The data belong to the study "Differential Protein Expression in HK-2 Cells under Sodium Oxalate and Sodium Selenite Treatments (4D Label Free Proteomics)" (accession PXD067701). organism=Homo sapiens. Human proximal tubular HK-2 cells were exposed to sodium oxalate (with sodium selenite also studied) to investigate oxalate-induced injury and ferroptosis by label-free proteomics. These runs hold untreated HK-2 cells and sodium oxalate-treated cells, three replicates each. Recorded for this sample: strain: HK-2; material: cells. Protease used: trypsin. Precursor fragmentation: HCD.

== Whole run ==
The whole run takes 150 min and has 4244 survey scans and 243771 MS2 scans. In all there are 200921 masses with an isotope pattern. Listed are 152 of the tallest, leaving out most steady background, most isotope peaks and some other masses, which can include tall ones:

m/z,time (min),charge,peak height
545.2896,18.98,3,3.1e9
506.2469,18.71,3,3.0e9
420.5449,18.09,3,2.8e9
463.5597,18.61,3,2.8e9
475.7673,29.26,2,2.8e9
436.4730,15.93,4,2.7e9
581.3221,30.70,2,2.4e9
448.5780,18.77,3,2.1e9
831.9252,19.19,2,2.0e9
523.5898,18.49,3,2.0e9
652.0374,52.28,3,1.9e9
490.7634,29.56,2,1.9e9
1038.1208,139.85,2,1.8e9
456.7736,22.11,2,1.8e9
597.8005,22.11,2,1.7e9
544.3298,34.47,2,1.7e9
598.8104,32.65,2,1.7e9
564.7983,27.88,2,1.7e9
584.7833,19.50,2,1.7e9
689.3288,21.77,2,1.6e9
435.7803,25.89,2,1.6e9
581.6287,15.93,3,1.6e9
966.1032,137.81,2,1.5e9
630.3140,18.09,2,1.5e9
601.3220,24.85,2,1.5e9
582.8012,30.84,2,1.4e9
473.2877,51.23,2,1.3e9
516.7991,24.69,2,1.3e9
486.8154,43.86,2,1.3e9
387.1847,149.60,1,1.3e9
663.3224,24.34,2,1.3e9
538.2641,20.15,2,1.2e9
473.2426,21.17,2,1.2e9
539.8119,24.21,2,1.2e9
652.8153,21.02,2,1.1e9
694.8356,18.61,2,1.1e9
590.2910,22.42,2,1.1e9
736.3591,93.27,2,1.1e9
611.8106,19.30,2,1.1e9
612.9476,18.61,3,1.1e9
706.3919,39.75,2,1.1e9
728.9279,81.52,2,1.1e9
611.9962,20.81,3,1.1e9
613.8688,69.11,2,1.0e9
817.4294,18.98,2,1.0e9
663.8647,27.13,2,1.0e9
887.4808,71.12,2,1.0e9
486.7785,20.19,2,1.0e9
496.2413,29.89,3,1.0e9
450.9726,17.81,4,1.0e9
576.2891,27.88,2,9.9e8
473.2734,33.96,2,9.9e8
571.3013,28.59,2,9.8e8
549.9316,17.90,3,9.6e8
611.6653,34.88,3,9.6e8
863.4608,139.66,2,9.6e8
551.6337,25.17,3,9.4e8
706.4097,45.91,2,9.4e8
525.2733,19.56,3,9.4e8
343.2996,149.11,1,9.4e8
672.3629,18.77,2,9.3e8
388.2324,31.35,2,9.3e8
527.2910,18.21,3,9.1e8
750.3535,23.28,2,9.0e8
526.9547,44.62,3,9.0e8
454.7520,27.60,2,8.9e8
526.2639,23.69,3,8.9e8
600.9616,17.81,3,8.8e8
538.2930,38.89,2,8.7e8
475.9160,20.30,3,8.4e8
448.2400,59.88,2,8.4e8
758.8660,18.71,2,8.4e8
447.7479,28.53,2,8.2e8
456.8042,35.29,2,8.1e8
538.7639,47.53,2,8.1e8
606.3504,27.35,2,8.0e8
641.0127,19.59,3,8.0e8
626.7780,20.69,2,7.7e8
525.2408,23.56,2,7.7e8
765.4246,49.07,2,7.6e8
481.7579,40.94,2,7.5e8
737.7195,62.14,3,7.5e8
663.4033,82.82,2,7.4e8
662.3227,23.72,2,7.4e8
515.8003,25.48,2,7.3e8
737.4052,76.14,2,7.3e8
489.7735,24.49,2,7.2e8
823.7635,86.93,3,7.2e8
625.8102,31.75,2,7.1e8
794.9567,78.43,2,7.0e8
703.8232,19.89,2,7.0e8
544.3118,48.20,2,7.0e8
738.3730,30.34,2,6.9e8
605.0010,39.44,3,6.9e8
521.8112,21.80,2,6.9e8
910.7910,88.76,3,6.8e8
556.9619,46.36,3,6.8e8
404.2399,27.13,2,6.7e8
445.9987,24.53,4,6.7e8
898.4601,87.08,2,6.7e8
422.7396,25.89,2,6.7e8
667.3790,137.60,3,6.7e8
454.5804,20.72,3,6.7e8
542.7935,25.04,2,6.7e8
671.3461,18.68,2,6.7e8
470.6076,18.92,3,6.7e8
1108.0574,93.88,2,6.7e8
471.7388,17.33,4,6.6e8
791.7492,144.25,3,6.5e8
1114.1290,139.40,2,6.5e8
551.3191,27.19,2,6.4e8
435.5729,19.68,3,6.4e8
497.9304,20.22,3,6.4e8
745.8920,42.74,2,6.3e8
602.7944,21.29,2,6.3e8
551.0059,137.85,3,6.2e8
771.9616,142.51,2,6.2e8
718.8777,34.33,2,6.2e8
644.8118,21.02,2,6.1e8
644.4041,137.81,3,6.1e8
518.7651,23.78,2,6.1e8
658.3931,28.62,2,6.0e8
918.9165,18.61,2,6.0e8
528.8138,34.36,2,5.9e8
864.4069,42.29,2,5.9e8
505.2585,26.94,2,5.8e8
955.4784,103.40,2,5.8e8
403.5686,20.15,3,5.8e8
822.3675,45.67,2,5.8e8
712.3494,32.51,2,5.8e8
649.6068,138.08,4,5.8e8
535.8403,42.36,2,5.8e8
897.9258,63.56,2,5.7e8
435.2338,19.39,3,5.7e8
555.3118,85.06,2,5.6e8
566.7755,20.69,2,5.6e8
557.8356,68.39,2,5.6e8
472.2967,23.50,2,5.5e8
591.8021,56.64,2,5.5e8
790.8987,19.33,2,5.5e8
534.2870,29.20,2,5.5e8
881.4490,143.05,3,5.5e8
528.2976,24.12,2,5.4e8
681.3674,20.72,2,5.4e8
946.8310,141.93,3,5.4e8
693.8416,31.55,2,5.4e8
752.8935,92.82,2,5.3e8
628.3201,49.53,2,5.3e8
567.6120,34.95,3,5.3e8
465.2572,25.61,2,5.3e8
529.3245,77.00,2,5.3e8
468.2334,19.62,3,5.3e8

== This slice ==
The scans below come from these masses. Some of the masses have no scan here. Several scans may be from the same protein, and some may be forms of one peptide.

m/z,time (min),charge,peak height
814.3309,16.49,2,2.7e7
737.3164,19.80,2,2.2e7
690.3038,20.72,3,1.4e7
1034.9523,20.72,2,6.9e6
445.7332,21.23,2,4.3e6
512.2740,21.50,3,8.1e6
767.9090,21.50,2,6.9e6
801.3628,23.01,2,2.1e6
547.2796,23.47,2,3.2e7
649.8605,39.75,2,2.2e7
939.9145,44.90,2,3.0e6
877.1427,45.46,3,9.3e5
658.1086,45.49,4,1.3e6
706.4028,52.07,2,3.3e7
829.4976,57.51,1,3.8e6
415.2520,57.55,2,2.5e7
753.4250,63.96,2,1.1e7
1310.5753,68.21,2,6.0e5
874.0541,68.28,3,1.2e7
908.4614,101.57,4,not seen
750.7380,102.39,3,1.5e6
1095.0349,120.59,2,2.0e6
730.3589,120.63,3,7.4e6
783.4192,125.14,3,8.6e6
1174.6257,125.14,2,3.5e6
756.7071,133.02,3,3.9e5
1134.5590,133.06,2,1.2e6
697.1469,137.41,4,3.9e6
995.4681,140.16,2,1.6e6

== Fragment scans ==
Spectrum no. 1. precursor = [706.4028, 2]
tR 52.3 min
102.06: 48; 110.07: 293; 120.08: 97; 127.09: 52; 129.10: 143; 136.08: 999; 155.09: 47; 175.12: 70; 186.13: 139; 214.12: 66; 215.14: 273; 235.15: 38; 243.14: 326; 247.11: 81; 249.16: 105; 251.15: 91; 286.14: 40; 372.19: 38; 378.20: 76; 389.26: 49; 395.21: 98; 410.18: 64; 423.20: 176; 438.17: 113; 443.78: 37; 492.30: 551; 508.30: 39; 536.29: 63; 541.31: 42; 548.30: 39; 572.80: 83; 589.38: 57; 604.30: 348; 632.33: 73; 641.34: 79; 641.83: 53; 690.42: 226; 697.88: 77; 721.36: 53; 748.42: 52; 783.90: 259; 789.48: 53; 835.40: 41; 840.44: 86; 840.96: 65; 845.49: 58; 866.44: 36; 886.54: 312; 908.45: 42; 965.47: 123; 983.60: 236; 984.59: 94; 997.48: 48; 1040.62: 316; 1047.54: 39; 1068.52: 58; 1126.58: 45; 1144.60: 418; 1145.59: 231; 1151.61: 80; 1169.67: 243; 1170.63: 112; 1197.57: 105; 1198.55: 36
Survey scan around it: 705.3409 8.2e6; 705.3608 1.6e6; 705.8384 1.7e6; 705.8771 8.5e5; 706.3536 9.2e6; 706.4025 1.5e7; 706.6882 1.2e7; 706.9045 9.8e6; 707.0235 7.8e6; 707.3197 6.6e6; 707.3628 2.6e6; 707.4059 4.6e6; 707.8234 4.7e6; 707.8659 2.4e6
Fragment annotation: y1 at 175.12, y3 at 389.26, y5 at 589.38, y6 at 690.42, y7 at 789.48, y8 at 886.54, y8++ at 443.78, y9 at 983.60, y9++ at 492.30, y10 at 1040.62, y11 at 1169.67, b2 at 243.14, b3 at 372.19, y12-NH3++ at 641.34, a2 at 215.14, p-NH3++ at 697.88, imm(E) at 102.06
ID: LEEGPPVTTVLTR - 99%
Source protein: Pyruvate dehydrogenase E1 component subunit alpha, somatic form, mitochondrial (PDHA1, P08559) (or a close relative)

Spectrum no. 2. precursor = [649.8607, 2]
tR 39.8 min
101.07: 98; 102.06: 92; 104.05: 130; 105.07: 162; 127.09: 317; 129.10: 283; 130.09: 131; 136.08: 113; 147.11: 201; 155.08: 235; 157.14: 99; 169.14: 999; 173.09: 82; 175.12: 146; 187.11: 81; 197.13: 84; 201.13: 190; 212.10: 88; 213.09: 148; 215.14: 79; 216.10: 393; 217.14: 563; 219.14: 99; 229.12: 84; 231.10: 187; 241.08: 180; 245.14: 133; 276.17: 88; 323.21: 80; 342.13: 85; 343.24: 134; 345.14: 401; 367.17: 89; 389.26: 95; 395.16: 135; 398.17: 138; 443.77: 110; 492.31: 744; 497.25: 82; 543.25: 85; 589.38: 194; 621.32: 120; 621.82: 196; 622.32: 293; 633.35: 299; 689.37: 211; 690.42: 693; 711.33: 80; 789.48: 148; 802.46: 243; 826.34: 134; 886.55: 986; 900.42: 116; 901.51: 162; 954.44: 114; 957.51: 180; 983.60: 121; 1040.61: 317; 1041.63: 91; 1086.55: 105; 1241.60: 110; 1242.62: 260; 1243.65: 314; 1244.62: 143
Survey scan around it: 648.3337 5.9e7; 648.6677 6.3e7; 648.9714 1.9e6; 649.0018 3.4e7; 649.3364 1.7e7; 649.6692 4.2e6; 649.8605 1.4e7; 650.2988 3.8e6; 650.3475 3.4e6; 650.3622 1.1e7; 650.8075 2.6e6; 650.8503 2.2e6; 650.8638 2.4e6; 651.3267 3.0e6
Compared with scan 1, the neutral mass is about 113.08 Da lighter. Shared peaks include scan 1's y5, y6, y7, y8, y8++, y9, y9++ and y10.
Fragment annotation: y1 at 175.12, y2 at 276.17, y3 at 389.26, y5 at 589.38, y6 at 690.42, y7 at 789.48, y8 at 886.55, y8++ at 443.77, y9 at 983.60, y9++ at 492.31, y10 at 1040.61, b2-H2O at 241.08, b4-H2O at 395.16, a1 at 102.06, a2 at 231.10
ID: EEGPPVTTVLTR - 99%
Source protein: Pyruvate dehydrogenase E1 component subunit alpha, somatic form, mitochondrial (PDHA1, P08559) (or a close relative)

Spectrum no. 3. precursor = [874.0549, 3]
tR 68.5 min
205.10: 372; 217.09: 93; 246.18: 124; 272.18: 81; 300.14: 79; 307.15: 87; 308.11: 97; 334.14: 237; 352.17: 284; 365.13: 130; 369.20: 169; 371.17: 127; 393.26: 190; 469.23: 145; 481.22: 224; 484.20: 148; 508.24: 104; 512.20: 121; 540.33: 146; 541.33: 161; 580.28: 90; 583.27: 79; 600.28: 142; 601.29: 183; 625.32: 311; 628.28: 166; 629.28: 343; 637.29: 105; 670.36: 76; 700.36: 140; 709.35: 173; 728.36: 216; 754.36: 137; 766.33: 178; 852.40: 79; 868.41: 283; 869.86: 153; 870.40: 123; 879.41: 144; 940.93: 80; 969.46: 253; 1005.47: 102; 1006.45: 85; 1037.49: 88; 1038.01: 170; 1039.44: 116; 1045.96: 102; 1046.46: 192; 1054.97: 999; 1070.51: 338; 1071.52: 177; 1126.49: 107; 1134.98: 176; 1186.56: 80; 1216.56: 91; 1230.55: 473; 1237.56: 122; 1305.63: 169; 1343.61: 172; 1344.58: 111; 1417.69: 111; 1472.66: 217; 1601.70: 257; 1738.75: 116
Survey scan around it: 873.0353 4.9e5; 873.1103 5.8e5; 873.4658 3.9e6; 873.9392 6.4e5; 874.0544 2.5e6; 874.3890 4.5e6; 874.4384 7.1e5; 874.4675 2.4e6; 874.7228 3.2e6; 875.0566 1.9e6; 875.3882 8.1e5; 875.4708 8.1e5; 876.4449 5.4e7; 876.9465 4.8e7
Fragment annotation: y3 at 469.23, y5 at 625.32, y6 at 754.36, y7 at 868.41, y8 at 969.46, y9 at 1070.51, y10 at 1230.55, y11 at 1343.61, y12 at 1472.66, y13 at 1601.70, y14 at 1738.75, y16++ at 940.93, y17++ at 1006.45, y18++ at 1054.97, y19++ at 1134.98, b2 at 205.10, b3 at 352.17, b4 at 512.20, y18-H2O++ at 1045.96, y18-NH3++ at 1046.46, y19-NH3++ at 1126.49, internal PMA at 300.14, internal GFC[Carbamidomethyl] at 365.13, internal PMAAH at 508.24, internal PMAAHE at 637.29
ID: FGFC[Carbamidomethyl]PMAAHEEIC[Carbamidomethyl]TTNEGVMYR - 99%
Source protein: Fibronectin (FN1, P02751)

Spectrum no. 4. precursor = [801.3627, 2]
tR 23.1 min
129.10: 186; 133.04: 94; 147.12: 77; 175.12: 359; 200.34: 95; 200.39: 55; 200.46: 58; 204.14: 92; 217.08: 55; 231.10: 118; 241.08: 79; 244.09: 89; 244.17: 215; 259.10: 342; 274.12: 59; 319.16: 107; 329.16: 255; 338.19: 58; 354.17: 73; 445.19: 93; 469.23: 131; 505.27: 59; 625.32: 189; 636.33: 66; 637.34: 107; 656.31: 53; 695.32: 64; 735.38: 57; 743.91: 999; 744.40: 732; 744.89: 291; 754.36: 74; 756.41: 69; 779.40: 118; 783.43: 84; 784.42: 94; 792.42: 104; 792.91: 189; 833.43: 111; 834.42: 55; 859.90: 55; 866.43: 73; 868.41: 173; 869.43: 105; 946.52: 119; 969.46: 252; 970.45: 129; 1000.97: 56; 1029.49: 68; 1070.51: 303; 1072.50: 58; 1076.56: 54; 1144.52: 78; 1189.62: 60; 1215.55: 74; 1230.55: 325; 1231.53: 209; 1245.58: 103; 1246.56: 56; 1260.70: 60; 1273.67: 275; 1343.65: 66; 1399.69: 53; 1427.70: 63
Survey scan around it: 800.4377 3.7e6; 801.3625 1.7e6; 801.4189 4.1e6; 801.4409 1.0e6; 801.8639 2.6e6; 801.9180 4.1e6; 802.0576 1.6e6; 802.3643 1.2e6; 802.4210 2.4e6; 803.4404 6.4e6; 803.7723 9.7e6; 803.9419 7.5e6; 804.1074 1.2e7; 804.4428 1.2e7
Against scan 3, this peptide measures about 1018.43 Da lighter. Recurring here: that scan's y3, y5, y7, y8, y9 and y10.
Fragment annotation: y1 at 175.12, y2 at 338.19, y3 at 469.23, y5 at 625.32, y7 at 868.41, y8 at 969.46, y9 at 1070.51, y10 at 1230.55, b2 at 259.10, b2-H2O at 241.08, b3-H2O at 354.17, a2 at 231.10, imm(C(cam)) at 133.04
ID: EEIC[Carbamidomethyl]TTNEGVMYR - 99%
Source protein: Fibronectin (FN1, P02751)

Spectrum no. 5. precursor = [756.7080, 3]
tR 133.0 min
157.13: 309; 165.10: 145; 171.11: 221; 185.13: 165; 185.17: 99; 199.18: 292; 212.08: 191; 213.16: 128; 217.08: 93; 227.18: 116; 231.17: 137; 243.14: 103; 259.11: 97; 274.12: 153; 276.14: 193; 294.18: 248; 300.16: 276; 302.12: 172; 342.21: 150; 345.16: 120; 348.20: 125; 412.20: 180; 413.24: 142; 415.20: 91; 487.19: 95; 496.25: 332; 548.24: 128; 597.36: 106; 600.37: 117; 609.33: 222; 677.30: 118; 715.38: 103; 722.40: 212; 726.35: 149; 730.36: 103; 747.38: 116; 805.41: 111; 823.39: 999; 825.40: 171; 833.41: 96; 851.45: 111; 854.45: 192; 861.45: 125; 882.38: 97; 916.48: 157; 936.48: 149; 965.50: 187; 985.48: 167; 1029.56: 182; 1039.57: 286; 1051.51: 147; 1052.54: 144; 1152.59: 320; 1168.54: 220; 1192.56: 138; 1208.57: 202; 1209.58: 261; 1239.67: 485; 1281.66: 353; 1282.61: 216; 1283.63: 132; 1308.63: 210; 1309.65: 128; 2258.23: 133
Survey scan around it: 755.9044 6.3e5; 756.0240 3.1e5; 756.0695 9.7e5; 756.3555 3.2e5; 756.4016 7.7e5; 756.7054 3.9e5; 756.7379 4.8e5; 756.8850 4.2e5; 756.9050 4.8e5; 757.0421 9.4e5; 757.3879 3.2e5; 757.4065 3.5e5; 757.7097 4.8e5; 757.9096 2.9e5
Fragment annotation: y7 at 823.39, y7++ at 412.20, y8 at 936.48, y9 at 1051.51, b2 at 171.11, b3 at 300.16, b4 at 413.24, b6 at 597.36, b8 at 854.45, internal PSSFE at 548.24
ID: AVEILAQEMMTDLPSSFEEK - 90%
Source protein: Sterol carrier protein 2 (SCP2, P22307)

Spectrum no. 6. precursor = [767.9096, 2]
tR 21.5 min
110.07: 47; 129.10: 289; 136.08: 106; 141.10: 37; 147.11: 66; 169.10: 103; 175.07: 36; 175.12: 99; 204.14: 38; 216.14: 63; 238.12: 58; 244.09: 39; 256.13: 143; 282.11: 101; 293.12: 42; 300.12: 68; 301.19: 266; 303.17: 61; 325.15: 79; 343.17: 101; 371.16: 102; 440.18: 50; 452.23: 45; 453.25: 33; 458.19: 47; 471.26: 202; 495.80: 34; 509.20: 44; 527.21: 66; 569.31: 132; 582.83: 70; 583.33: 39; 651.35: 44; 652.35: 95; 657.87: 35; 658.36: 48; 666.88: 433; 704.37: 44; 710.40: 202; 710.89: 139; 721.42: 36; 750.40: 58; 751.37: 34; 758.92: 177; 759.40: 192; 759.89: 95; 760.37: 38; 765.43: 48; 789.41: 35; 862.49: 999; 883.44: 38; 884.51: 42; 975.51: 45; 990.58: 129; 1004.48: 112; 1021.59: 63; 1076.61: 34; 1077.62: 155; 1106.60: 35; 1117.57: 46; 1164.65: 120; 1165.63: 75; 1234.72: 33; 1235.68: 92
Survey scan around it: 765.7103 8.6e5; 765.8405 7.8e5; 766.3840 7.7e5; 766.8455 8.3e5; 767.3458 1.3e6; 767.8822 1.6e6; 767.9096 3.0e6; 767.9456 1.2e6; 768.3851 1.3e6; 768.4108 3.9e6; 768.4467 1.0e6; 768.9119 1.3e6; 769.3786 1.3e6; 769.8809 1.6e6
Fragment annotation: y1 at 175.12, y3 at 452.23, y5 at 652.35, y6 at 765.43, y7 at 862.49, y8 at 990.58, y8++ at 495.80, y9 at 1077.62, y10 at 1164.65, y10++ at 582.83, y11 at 1235.68, y12++ at 666.88, y13++ at 710.40, b3 at 300.12, b4 at 371.16, b5 at 458.19, y12-H2O++ at 657.87, y12-NH3++ at 658.36, b3-H2O at 282.11, b5-H2O at 440.18, b6-H2O at 527.21, a2 at 175.07, a4 at 343.17, p-NH3++ at 759.40, internal PA-CO at 141.10, internal PA at 169.10, internal SK at 216.14, internal SPA-H2O at 238.12, internal SPA at 256.13, internal SSK at 303.17, internal PASSK at 471.26, imm(Y) at 136.08
ID: DSPASSKPISINYR - 99%
Source protein: Fibronectin (FN1, P02751)

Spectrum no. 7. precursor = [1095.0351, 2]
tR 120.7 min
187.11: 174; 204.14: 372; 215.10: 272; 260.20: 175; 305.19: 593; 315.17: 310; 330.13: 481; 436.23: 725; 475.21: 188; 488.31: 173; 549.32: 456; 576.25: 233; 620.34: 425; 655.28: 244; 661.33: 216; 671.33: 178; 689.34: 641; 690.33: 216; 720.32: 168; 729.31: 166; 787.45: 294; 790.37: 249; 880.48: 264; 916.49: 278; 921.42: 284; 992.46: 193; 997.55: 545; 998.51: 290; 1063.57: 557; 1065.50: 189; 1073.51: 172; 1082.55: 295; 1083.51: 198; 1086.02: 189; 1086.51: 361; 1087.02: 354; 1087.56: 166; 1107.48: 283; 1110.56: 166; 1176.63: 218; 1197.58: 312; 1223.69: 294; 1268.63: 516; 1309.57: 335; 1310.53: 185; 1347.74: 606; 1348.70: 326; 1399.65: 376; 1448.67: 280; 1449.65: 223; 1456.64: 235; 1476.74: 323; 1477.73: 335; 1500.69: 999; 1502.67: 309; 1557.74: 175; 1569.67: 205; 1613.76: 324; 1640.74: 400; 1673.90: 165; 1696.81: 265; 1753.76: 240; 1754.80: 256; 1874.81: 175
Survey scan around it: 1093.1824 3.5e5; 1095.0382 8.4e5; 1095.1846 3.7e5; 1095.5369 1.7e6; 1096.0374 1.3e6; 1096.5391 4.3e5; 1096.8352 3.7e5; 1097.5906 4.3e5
Fragment annotation: y2 at 204.14, y3 at 305.19, y4 at 436.23, y6 at 620.34, y8 at 880.48, y10 at 1082.55, y11 at 1197.58, y12 at 1268.63, y13 at 1399.65, y14 at 1500.69, b3 at 315.17, b4 at 475.21, b5 at 576.25, b6 at 689.34, b7 at 790.37, b8 at 921.42, b9 at 992.46, b10 at 1107.48, b12++ at 655.28, b14 at 1569.67, b15 at 1640.74, y2-NH3 at 187.11, y16-H2O at 1696.81, b6-H2O at 671.33, a6 at 661.33, p-H2O++ at 1086.02, p-NH3++ at 1086.51
ID: KADC[Carbamidomethyl]TITMADSDFLALMTGK - 99%
Source protein: Sterol carrier protein 2 (SCP2, P22307)

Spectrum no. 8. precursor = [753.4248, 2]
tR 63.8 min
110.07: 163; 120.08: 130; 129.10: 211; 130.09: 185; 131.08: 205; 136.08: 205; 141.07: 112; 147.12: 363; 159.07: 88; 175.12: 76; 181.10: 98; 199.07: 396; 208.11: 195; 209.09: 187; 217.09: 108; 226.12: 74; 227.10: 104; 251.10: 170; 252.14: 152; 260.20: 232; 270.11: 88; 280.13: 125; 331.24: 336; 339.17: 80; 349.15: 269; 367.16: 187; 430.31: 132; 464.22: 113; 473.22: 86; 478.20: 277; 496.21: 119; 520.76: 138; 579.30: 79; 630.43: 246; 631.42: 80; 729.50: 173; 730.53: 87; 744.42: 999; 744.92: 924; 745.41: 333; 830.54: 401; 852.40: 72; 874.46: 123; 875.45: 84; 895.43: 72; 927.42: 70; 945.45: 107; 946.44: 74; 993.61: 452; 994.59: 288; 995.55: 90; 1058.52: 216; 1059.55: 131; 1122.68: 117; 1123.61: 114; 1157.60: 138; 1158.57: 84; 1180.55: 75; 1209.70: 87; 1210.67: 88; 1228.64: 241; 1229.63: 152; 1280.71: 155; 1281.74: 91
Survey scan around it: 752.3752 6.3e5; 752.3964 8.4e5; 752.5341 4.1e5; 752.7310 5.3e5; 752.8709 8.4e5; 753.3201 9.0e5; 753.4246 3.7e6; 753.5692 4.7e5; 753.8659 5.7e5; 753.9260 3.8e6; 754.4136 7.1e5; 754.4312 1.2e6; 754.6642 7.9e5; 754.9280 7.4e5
Fragment annotation: y1 at 147.12, y2 at 260.20, y3 at 331.24, y6 at 630.43, y7 at 729.50, y8 at 830.54, y9 at 993.61, y11 at 1209.70, b2 at 226.12, y1-H2O at 129.10, y1-NH3 at 130.09, b2-H2O at 208.11, b2-NH3 at 209.09, b3-NH3 at 280.13, b4-NH3 at 367.16, b5-NH3 at 496.21, b9-H2O at 945.45, b10-H2O at 1058.52, b11-H2O at 1157.60, b12-H2O at 1228.64, b12-NH3 at 1229.63, p-H2O++ at 744.42, p-NH3++ at 744.92, internal SE-H2O at 199.07, internal SE at 217.09, imm(Y) at 136.08
ID: QPASEYTVSLVAIK - 99%
Source protein: Fibronectin (FN1, P02751)

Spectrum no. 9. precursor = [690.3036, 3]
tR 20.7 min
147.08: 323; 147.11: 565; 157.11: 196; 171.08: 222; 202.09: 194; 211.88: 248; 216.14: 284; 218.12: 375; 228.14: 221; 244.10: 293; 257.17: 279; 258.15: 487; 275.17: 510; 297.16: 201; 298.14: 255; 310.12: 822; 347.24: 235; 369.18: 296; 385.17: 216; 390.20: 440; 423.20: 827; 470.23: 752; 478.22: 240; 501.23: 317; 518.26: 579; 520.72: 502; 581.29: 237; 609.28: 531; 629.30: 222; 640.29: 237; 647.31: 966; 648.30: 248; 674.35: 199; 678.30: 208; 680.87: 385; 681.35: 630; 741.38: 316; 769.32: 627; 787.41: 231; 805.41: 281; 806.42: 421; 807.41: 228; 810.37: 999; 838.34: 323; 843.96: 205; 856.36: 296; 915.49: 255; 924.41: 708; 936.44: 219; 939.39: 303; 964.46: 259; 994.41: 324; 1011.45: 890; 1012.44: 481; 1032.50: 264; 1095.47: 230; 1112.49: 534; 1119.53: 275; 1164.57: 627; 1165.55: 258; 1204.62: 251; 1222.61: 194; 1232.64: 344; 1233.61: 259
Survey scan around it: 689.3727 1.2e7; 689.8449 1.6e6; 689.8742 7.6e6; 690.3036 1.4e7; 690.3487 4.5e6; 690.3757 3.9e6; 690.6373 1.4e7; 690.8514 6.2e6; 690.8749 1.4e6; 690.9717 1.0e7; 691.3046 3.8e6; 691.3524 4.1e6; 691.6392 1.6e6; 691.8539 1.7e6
Fragment annotation: y1 at 147.11, y2 at 275.17, y3 at 390.20, y4 at 518.26, y5 at 647.31, y6 at 810.37, y7 at 924.41, y8 at 1011.45, y9 at 1112.49, b3 at 310.12, b4 at 423.20, b5 at 609.28, b6 at 769.32, b7 at 856.36, y2-H2O at 257.17, y2-NH3 at 258.15, y4-NH3 at 501.23, y5-H2O at 629.30, y8-NH3 at 994.41, y9-NH3 at 1095.47, b7-H2O at 838.34, b8-H2O at 939.39, b9-H2O++ at 520.72, a5 at 581.29, internal SN at 202.09, internal QD at 244.10
ID: DGHLWC[Carbamidomethyl]STTSNYEQDQK - 99%
Source protein: Fibronectin (FN1, P02751)

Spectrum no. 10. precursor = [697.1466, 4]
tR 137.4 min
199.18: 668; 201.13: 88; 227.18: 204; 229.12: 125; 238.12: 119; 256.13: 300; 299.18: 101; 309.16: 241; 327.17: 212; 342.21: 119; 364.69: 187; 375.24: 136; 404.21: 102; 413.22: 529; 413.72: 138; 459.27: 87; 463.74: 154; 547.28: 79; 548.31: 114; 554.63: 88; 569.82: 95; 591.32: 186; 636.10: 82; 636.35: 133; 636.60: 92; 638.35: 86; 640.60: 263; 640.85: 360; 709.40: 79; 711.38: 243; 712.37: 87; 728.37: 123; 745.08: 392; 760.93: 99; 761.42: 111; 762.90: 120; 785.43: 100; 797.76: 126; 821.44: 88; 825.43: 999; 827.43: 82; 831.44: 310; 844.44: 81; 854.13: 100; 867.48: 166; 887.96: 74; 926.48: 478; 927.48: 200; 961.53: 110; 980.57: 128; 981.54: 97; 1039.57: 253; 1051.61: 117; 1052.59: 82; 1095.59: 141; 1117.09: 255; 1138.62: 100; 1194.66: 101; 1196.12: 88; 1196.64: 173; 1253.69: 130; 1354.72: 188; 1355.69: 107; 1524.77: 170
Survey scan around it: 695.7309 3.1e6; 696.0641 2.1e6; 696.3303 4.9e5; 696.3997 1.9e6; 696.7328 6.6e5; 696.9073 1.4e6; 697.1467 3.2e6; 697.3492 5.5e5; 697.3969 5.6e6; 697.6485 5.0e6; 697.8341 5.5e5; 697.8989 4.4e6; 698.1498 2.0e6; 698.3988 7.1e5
Fragment annotation: no ion series assigned
ID: no confident match

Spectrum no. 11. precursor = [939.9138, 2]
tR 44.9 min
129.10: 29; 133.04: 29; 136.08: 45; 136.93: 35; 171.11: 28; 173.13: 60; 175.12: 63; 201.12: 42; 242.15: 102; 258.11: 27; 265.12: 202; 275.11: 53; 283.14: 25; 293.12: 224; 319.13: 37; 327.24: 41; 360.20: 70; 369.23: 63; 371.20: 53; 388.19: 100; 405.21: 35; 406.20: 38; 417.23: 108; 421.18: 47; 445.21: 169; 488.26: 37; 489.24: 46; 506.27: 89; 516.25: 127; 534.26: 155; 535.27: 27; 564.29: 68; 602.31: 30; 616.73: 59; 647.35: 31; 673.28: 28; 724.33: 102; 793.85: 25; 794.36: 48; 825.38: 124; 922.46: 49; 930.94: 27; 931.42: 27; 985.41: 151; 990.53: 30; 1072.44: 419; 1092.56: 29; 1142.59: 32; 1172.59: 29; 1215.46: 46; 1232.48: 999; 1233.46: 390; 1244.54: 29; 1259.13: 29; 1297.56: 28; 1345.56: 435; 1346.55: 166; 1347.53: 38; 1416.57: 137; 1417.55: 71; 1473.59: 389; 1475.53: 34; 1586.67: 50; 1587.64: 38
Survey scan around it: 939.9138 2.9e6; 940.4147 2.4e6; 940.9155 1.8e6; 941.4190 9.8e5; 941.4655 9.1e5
Fragment annotation: y1 at 175.12, y3 at 360.20, y4 at 417.23, y5 at 564.29, y6 at 724.33, y7 at 825.38, y8 at 985.41, y9 at 1072.44, y10 at 1232.48, y10++ at 616.73, y11 at 1345.56, y11++ at 673.28, y12 at 1416.57, y14 at 1586.67, y14++ at 793.85, b2 at 293.12, b3 at 406.20, b5 at 534.26, b6 at 647.35, y10-NH3 at 1215.46, b2-H2O at 275.11, b3-H2O at 388.19, b4-H2O at 445.21, b5-H2O at 516.25, a2 at 265.12, a5 at 506.27, internal LG at 171.11, internal LGA at 242.15, imm(C(cam)) at 133.04, imm(Y) at 136.08
ID: EYLGAIC[Carbamidomethyl]SC[Carbamidomethyl]TC[Carbamidomethyl]FGGQR - 99%
Source protein: Fibronectin (FN1, P02751)

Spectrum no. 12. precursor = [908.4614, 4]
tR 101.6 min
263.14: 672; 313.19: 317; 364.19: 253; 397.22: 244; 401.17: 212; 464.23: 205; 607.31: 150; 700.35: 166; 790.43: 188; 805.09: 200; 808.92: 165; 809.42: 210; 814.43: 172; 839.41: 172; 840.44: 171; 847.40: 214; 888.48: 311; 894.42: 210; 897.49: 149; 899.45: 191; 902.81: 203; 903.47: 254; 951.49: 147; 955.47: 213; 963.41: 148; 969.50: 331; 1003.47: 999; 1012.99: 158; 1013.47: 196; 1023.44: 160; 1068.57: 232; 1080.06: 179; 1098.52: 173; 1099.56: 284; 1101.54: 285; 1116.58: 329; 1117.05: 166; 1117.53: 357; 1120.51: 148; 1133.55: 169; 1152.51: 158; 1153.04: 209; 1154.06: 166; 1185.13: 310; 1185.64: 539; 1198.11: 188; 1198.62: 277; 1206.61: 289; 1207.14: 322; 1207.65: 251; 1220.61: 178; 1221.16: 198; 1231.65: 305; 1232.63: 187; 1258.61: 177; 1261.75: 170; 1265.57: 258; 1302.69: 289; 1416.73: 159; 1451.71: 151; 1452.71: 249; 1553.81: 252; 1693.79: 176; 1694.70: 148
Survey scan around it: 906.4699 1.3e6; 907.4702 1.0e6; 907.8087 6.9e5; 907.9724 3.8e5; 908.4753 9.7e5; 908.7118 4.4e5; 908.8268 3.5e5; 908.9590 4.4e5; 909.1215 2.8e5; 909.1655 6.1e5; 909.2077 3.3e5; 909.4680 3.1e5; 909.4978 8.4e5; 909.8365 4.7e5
Fragment annotation: y10 at 1133.55, y14 at 1693.79, y14++ at 847.40, y17++ at 1003.47, y20++ at 1153.04, b10 at 969.50, b11 at 1116.58, b10-H2O at 951.49, b11-NH3 at 1099.56
ID: TPITQGTGVNFPIGEIPSQPYYHDMNSGVNLQR - 60%
Source protein: Nuclear factor 1 B-type (NFIB, O00712), if the peptide is right

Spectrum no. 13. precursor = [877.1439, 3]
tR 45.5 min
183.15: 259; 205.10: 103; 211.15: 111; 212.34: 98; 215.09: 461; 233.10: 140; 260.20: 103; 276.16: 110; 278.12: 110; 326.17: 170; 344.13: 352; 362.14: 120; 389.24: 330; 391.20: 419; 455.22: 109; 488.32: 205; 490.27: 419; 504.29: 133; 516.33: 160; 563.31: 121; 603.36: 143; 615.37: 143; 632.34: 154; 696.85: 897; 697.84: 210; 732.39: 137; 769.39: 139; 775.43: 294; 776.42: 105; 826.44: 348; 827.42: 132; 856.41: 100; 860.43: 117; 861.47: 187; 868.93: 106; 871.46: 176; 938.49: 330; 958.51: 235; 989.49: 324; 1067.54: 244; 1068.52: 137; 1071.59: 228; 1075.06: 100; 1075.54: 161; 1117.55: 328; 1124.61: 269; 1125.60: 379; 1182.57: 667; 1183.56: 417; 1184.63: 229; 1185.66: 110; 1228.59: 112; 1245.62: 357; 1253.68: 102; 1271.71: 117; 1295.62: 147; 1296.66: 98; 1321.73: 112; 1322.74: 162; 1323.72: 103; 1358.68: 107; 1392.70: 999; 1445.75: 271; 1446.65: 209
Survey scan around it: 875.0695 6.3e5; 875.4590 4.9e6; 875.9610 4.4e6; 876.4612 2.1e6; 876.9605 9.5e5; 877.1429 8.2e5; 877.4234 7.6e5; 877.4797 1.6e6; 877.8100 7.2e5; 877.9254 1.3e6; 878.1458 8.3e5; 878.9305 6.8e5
Fragment annotation: y2 at 276.16, y4 at 504.29, y5 at 632.34, y6 at 769.39, y7 at 826.44, y8 at 989.49, y9 at 1117.55, y10 at 1245.62, y11 at 1358.68, y12 at 1445.75, y18++ at 1075.06, b9 at 958.51, b10 at 1071.59, b12 at 1271.71, y10-NH3 at 1228.59, b12-H2O at 1253.68, p-NH3+++ at 871.46
ID: KPGVVYEGQLISIQQYGHQEVTR - 99%
Source protein: Fibronectin (FN1, P02751)

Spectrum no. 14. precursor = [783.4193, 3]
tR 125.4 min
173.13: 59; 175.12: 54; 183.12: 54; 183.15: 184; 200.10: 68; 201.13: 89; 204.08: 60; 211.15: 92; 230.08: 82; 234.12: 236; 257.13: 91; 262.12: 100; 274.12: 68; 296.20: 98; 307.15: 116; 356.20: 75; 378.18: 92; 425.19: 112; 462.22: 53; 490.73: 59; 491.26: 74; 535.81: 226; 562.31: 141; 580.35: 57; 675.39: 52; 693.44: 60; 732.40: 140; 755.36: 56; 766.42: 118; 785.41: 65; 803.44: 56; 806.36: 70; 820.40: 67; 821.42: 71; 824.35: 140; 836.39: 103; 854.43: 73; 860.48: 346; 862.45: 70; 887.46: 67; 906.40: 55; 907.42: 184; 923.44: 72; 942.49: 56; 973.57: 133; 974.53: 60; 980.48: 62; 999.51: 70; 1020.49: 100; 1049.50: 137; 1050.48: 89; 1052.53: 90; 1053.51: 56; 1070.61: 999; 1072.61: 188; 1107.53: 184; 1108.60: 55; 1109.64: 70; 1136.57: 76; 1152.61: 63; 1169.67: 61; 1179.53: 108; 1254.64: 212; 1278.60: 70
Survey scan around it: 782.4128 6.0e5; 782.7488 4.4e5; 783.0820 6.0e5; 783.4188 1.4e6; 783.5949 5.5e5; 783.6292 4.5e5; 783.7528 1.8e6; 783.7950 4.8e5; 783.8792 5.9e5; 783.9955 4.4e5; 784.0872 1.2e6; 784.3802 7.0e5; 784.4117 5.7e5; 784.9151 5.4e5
Fragment annotation: y2 at 307.15, y3 at 378.18, y4 at 491.26, y5 at 562.31, y6 at 675.39, y7 at 732.40, y8 at 803.44, y9 at 860.48, y10 at 973.57, y11 at 1070.61, y11++ at 535.81, y12 at 1169.67, b2 at 262.12, b3 at 425.19, b8 at 824.35, b9 at 923.44, b12 at 1179.53, b13 at 1278.60, b8-H2O at 806.36, b9-NH3 at 906.40, a2 at 234.12, internal PL-CO at 183.15, internal AQ at 200.10, internal PL at 211.15, internal GGN[Deamidated] at 230.08, internal GAQ at 257.13
ID: NFYGGN[Deamidated]GIVGAQVPLGAGIALAC[Carbamidomethyl]K - 95%
Source protein: Pyruvate dehydrogenase E1 component subunit alpha, somatic form, mitochondrial (PDHA1, P08559)

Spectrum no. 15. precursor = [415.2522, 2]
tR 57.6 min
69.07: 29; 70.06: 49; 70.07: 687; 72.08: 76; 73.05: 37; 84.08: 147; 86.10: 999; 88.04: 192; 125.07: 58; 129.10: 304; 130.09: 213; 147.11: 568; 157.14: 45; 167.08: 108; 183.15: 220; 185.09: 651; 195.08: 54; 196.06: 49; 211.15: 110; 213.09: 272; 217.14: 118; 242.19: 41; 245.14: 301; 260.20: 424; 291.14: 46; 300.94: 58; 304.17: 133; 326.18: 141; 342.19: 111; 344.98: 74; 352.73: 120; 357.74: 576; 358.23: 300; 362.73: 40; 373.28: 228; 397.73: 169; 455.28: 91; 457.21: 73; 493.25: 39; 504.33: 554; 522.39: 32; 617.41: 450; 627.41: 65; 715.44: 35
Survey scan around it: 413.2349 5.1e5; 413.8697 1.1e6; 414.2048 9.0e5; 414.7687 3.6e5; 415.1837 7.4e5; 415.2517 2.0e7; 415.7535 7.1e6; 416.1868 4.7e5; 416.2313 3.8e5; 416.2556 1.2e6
Fragment annotation: y1 at 147.11, y2 at 260.20, y3 at 373.28, y4 at 504.33, y5 at 617.41, y6++ at 357.74, b2 at 213.09, b3 at 326.18, b4 at 457.21, y1-H2O at 129.10, y1-NH3 at 130.09, y2-H2O at 242.19, b2-H2O at 195.08, a1 at 88.04, a2 at 185.09, internal PI-CO at 183.15, internal PI at 211.15, internal IM-CO at 217.14, internal IM at 245.14, internal PIM at 342.19, imm(P) at 70.07, imm(K-NH3) at 84.08, imm(L/I) at 86.10
ID: DPIMLLK - 99%
Source protein: Pyruvate dehydrogenase E1 component subunit alpha, somatic form, mitochondrial (PDHA1, P08559)

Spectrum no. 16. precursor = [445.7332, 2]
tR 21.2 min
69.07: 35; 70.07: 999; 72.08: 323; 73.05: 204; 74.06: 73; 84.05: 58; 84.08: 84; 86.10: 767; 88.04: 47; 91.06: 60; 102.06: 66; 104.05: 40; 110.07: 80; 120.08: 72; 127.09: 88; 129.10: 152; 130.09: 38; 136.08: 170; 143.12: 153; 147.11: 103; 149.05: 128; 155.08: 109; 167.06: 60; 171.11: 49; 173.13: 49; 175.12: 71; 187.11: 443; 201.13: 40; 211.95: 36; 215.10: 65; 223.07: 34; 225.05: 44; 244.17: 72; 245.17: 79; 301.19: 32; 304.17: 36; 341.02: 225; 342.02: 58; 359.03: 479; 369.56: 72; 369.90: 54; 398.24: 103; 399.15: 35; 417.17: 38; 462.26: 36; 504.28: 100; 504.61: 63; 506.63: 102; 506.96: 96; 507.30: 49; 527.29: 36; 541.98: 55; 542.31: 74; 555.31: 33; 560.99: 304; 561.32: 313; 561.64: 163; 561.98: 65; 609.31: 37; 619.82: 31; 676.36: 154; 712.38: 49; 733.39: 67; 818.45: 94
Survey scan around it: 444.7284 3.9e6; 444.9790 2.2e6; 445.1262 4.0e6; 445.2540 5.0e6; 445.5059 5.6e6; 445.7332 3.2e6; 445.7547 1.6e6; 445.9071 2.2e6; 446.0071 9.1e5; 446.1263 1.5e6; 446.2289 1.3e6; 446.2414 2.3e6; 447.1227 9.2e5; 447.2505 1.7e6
Fragment annotation: y1 at 147.11, y4 at 462.26, y5 at 561.32, y6 at 676.36, b2 at 215.10, y1-H2O at 129.10, y1-NH3 at 130.09, a1 at 88.04, a2 at 187.11, imm(V) at 72.08, imm(K-NH3) at 84.08, imm(L/I) at 86.10
ID: DVDVDSIK - 55%
Source protein: Fibronectin (FN1, P02751), if the peptide is right

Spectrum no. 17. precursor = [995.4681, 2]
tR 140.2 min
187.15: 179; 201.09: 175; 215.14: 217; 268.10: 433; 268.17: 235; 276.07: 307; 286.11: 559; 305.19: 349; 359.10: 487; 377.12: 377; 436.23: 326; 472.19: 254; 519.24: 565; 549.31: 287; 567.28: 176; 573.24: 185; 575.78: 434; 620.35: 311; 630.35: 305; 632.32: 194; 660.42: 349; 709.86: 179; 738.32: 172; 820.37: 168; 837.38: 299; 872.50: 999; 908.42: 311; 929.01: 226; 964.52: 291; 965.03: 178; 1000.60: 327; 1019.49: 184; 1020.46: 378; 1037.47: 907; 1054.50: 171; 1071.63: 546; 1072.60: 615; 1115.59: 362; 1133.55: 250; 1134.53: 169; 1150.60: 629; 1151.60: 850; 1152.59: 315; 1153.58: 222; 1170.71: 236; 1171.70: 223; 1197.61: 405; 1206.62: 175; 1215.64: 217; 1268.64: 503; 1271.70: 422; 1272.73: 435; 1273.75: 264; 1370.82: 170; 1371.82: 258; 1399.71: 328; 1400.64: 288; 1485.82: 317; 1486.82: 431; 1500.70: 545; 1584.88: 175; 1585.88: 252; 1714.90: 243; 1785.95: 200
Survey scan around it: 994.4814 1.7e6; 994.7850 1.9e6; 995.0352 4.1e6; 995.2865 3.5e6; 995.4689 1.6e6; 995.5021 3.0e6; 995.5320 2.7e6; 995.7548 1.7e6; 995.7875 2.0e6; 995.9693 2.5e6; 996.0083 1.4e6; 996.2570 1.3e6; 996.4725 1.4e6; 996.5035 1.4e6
Compared with scan 7, the neutral mass is about 199.13 Da lighter. The peaks in common include scan 7's y3, y4, y6, y12 and y14. Shifted by that mass: scan 7's b4 to 276.07 (b2 here), b5 to 377.12 (b3 here).
Fragment annotation: y3 at 305.19, y4 at 436.23, y5 at 549.31, y6 at 620.35, y11 at 1197.61, y12 at 1268.64, y14 at 1500.70, b2 at 276.07, b3 at 377.12, b3-H2O at 359.10, b4-H2O at 472.19, b5-H2O at 573.24
ID: DC[Carbamidomethyl]TITMADSDFLALMTGK - 90%
Source protein: Sterol carrier protein 2 (SCP2, P22307)

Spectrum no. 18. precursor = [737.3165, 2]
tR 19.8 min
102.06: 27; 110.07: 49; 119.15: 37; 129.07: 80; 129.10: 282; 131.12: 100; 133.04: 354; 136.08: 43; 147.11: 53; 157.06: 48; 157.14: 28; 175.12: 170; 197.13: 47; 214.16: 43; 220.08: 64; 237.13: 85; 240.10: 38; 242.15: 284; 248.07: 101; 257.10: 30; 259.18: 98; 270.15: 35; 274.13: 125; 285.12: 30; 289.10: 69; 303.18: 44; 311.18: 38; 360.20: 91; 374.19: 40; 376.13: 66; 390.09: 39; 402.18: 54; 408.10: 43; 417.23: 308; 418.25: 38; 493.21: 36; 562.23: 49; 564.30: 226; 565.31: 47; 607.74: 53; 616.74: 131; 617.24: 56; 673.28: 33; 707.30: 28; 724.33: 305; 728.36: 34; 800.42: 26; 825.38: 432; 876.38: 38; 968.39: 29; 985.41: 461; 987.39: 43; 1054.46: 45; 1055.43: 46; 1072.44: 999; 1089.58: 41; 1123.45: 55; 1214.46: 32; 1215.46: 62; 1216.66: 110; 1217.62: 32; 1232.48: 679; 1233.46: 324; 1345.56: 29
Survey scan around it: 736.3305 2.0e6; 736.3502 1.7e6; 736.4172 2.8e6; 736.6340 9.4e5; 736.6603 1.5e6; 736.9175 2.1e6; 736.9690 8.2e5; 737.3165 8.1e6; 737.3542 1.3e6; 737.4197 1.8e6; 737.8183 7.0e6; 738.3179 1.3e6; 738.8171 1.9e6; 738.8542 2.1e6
Against scan 11, the neutral mass is about 405.19 Da lighter. The peaks in common include scan 11's y6, y7, y8, y9, y10, y10++, y11 and y11++. Shifted by that mass: that scan's b5 to 129.07 (b2 here), b6 to 242.15 (b3 here).
Fragment annotation: y1 at 175.12, y2 at 303.18, y3 at 360.20, y4 at 417.23, y5 at 564.30, y6 at 724.33, y7 at 825.38, y8 at 985.41, y8++ at 493.21, y9 at 1072.44, y10 at 1232.48, y10++ at 616.74, y11 at 1345.56, y11++ at 673.28, b2 at 129.07, b3 at 242.15, b4 at 402.18, y6-NH3 at 707.30, y8-NH3 at 968.39, y10-H2O at 1214.46, y10-H2O++ at 607.74, a3 at 214.16, internal C[Carbamidomethyl]S-CO at 220.08, internal C[Carbamidomethyl]S at 248.07, internal IC[Carbamidomethyl] at 274.13, imm(C(cam)) at 133.04
ID: GAIC[Carbamidomethyl]SC[Carbamidomethyl]TC[Carbamidomethyl]FGGQR - 99%
Source protein: Fibronectin (FN1, P02751)

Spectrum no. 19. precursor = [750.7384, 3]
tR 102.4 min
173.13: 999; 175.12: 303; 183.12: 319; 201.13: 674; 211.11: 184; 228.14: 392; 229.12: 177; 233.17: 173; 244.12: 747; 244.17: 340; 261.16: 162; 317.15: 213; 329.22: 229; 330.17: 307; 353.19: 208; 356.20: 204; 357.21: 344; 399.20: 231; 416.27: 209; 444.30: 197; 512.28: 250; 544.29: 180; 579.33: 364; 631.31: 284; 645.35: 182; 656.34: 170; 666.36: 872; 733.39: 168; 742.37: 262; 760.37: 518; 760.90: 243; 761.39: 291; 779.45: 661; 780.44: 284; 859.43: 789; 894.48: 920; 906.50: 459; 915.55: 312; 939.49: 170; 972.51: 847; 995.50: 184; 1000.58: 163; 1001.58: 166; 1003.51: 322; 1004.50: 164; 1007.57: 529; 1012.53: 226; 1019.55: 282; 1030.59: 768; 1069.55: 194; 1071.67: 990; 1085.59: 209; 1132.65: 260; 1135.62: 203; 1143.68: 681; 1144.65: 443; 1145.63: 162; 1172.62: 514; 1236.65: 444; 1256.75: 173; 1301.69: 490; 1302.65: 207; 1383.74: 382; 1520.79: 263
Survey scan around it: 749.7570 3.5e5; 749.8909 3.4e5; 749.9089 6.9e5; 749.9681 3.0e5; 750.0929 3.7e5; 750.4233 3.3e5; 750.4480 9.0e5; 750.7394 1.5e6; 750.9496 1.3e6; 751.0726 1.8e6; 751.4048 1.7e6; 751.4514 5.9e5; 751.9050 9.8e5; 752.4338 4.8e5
Fragment annotation: y1 at 175.12, y3 at 416.27, y4 at 579.33, y5 at 666.36, y6 at 779.45, y7 at 894.48, y8 at 1007.57, y9 at 1135.62, y10 at 1236.65, y11 at 1383.74, y12 at 1520.79, y12++ at 760.90, b2 at 228.14, b3 at 356.20, b5 at 631.31, y15-NH3++ at 939.49, y16-NH3++ at 1003.51, b2-NH3 at 211.11
ID: LNQQFVHFTQLDLSYLQR - 99%
Source protein: Alpha-1,3-mannosyl-glycoprotein 2-beta-N-acetylglucosaminyltransferase (MGAT1, P26572)

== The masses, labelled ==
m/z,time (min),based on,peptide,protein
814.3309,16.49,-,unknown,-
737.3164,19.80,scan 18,GAIC[Carbamidomethyl]SC[Carbamidomethyl]TC[Carbamidomethyl]FGGQR,FN1
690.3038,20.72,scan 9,DGHLWC[Carbamidomethyl]STTSNYEQDQK,FN1
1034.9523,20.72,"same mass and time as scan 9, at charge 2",DGHLWC[Carbamidomethyl]STTSNYEQDQK,FN1
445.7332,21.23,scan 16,DVDVDSIK (uncertain),"FN1, if the peptide is right"
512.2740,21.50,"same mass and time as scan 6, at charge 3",DSPASSKPISINYR,FN1
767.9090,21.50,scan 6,DSPASSKPISINYR,FN1
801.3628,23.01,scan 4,EEIC[Carbamidomethyl]TTNEGVMYR,FN1
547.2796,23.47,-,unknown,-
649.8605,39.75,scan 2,EEGPPVTTVLTR,PDHA1 (or a close relative)
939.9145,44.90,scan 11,EYLGAIC[Carbamidomethyl]SC[Carbamidomethyl]TC[Carbamidomethyl]FGGQR,FN1
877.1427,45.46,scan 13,KPGVVYEGQLISIQQYGHQEVTR,FN1
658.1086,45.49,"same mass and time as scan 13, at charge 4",KPGVVYEGQLISIQQYGHQEVTR,FN1
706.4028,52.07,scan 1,LEEGPPVTTVLTR,PDHA1 (or a close relative)
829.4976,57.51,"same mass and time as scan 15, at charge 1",DPIMLLK,PDHA1
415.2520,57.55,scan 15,DPIMLLK,PDHA1
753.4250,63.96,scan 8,QPASEYTVSLVAIK,FN1
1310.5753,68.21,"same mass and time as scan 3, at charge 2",FGFC[Carbamidomethyl]PMAAHEEIC[Carbamidomethyl]TTNEGVMYR,FN1
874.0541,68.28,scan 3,FGFC[Carbamidomethyl]PMAAHEEIC[Carbamidomethyl]TTNEGVMYR,FN1
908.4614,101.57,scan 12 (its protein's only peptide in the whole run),TPITQGTGVNFPIGEIPSQPYYHDMNSGVNLQR (uncertain),"NFIB, if the peptide is right (rests on one peptide)"
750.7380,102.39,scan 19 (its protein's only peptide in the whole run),LNQQFVHFTQLDLSYLQR,MGAT1 (rests on one peptide)
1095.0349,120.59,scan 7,KADC[Carbamidomethyl]TITMADSDFLALMTGK,SCP2
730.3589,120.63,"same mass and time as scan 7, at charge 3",KADC[Carbamidomethyl]TITMADSDFLALMTGK,SCP2
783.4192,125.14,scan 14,NFYGGN[Deamidated]GIVGAQVPLGAGIALAC[Carbamidomethyl]K,PDHA1
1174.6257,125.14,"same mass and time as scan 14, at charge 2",NFYGGN[Deamidated]GIVGAQVPLGAGIALAC[Carbamidomethyl]K,PDHA1
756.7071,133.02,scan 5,AVEILAQEMMTDLPSSFEEK,SCP2
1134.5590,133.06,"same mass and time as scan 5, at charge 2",AVEILAQEMMTDLPSSFEEK,SCP2
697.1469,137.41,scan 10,unknown,-
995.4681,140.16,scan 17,DC[Carbamidomethyl]TITMADSDFLALMTGK,SCP2

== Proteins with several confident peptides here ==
- Scans 1, 2, 14 and 15: 4 peptides of Pyruvate dehydrogenase E1 component subunit alpha, somatic form, mitochondrial (PDHA1, P08559). These scans cover residues 46-58, 159-182 and 315-321 of its 390 residues. 2 of the peptides could also come from a close relative.
- Scans 3, 4, 6, 8, 9, 11, 13 and 18: 8 peptides of Fibronectin (FN1, P02751). These scans cover residues 381-397, 458-479, 672-694, 1057-1070, 1617-1630 and 2402-2417 of its 2477 residues. Scan 16 may belong here too.
- Scans 5, 7 and 17: 3 peptides of Sterol carrier protein 2 (SCP2, P22307). These scans cover residues 251-270 and 492-511 of its 547 residues.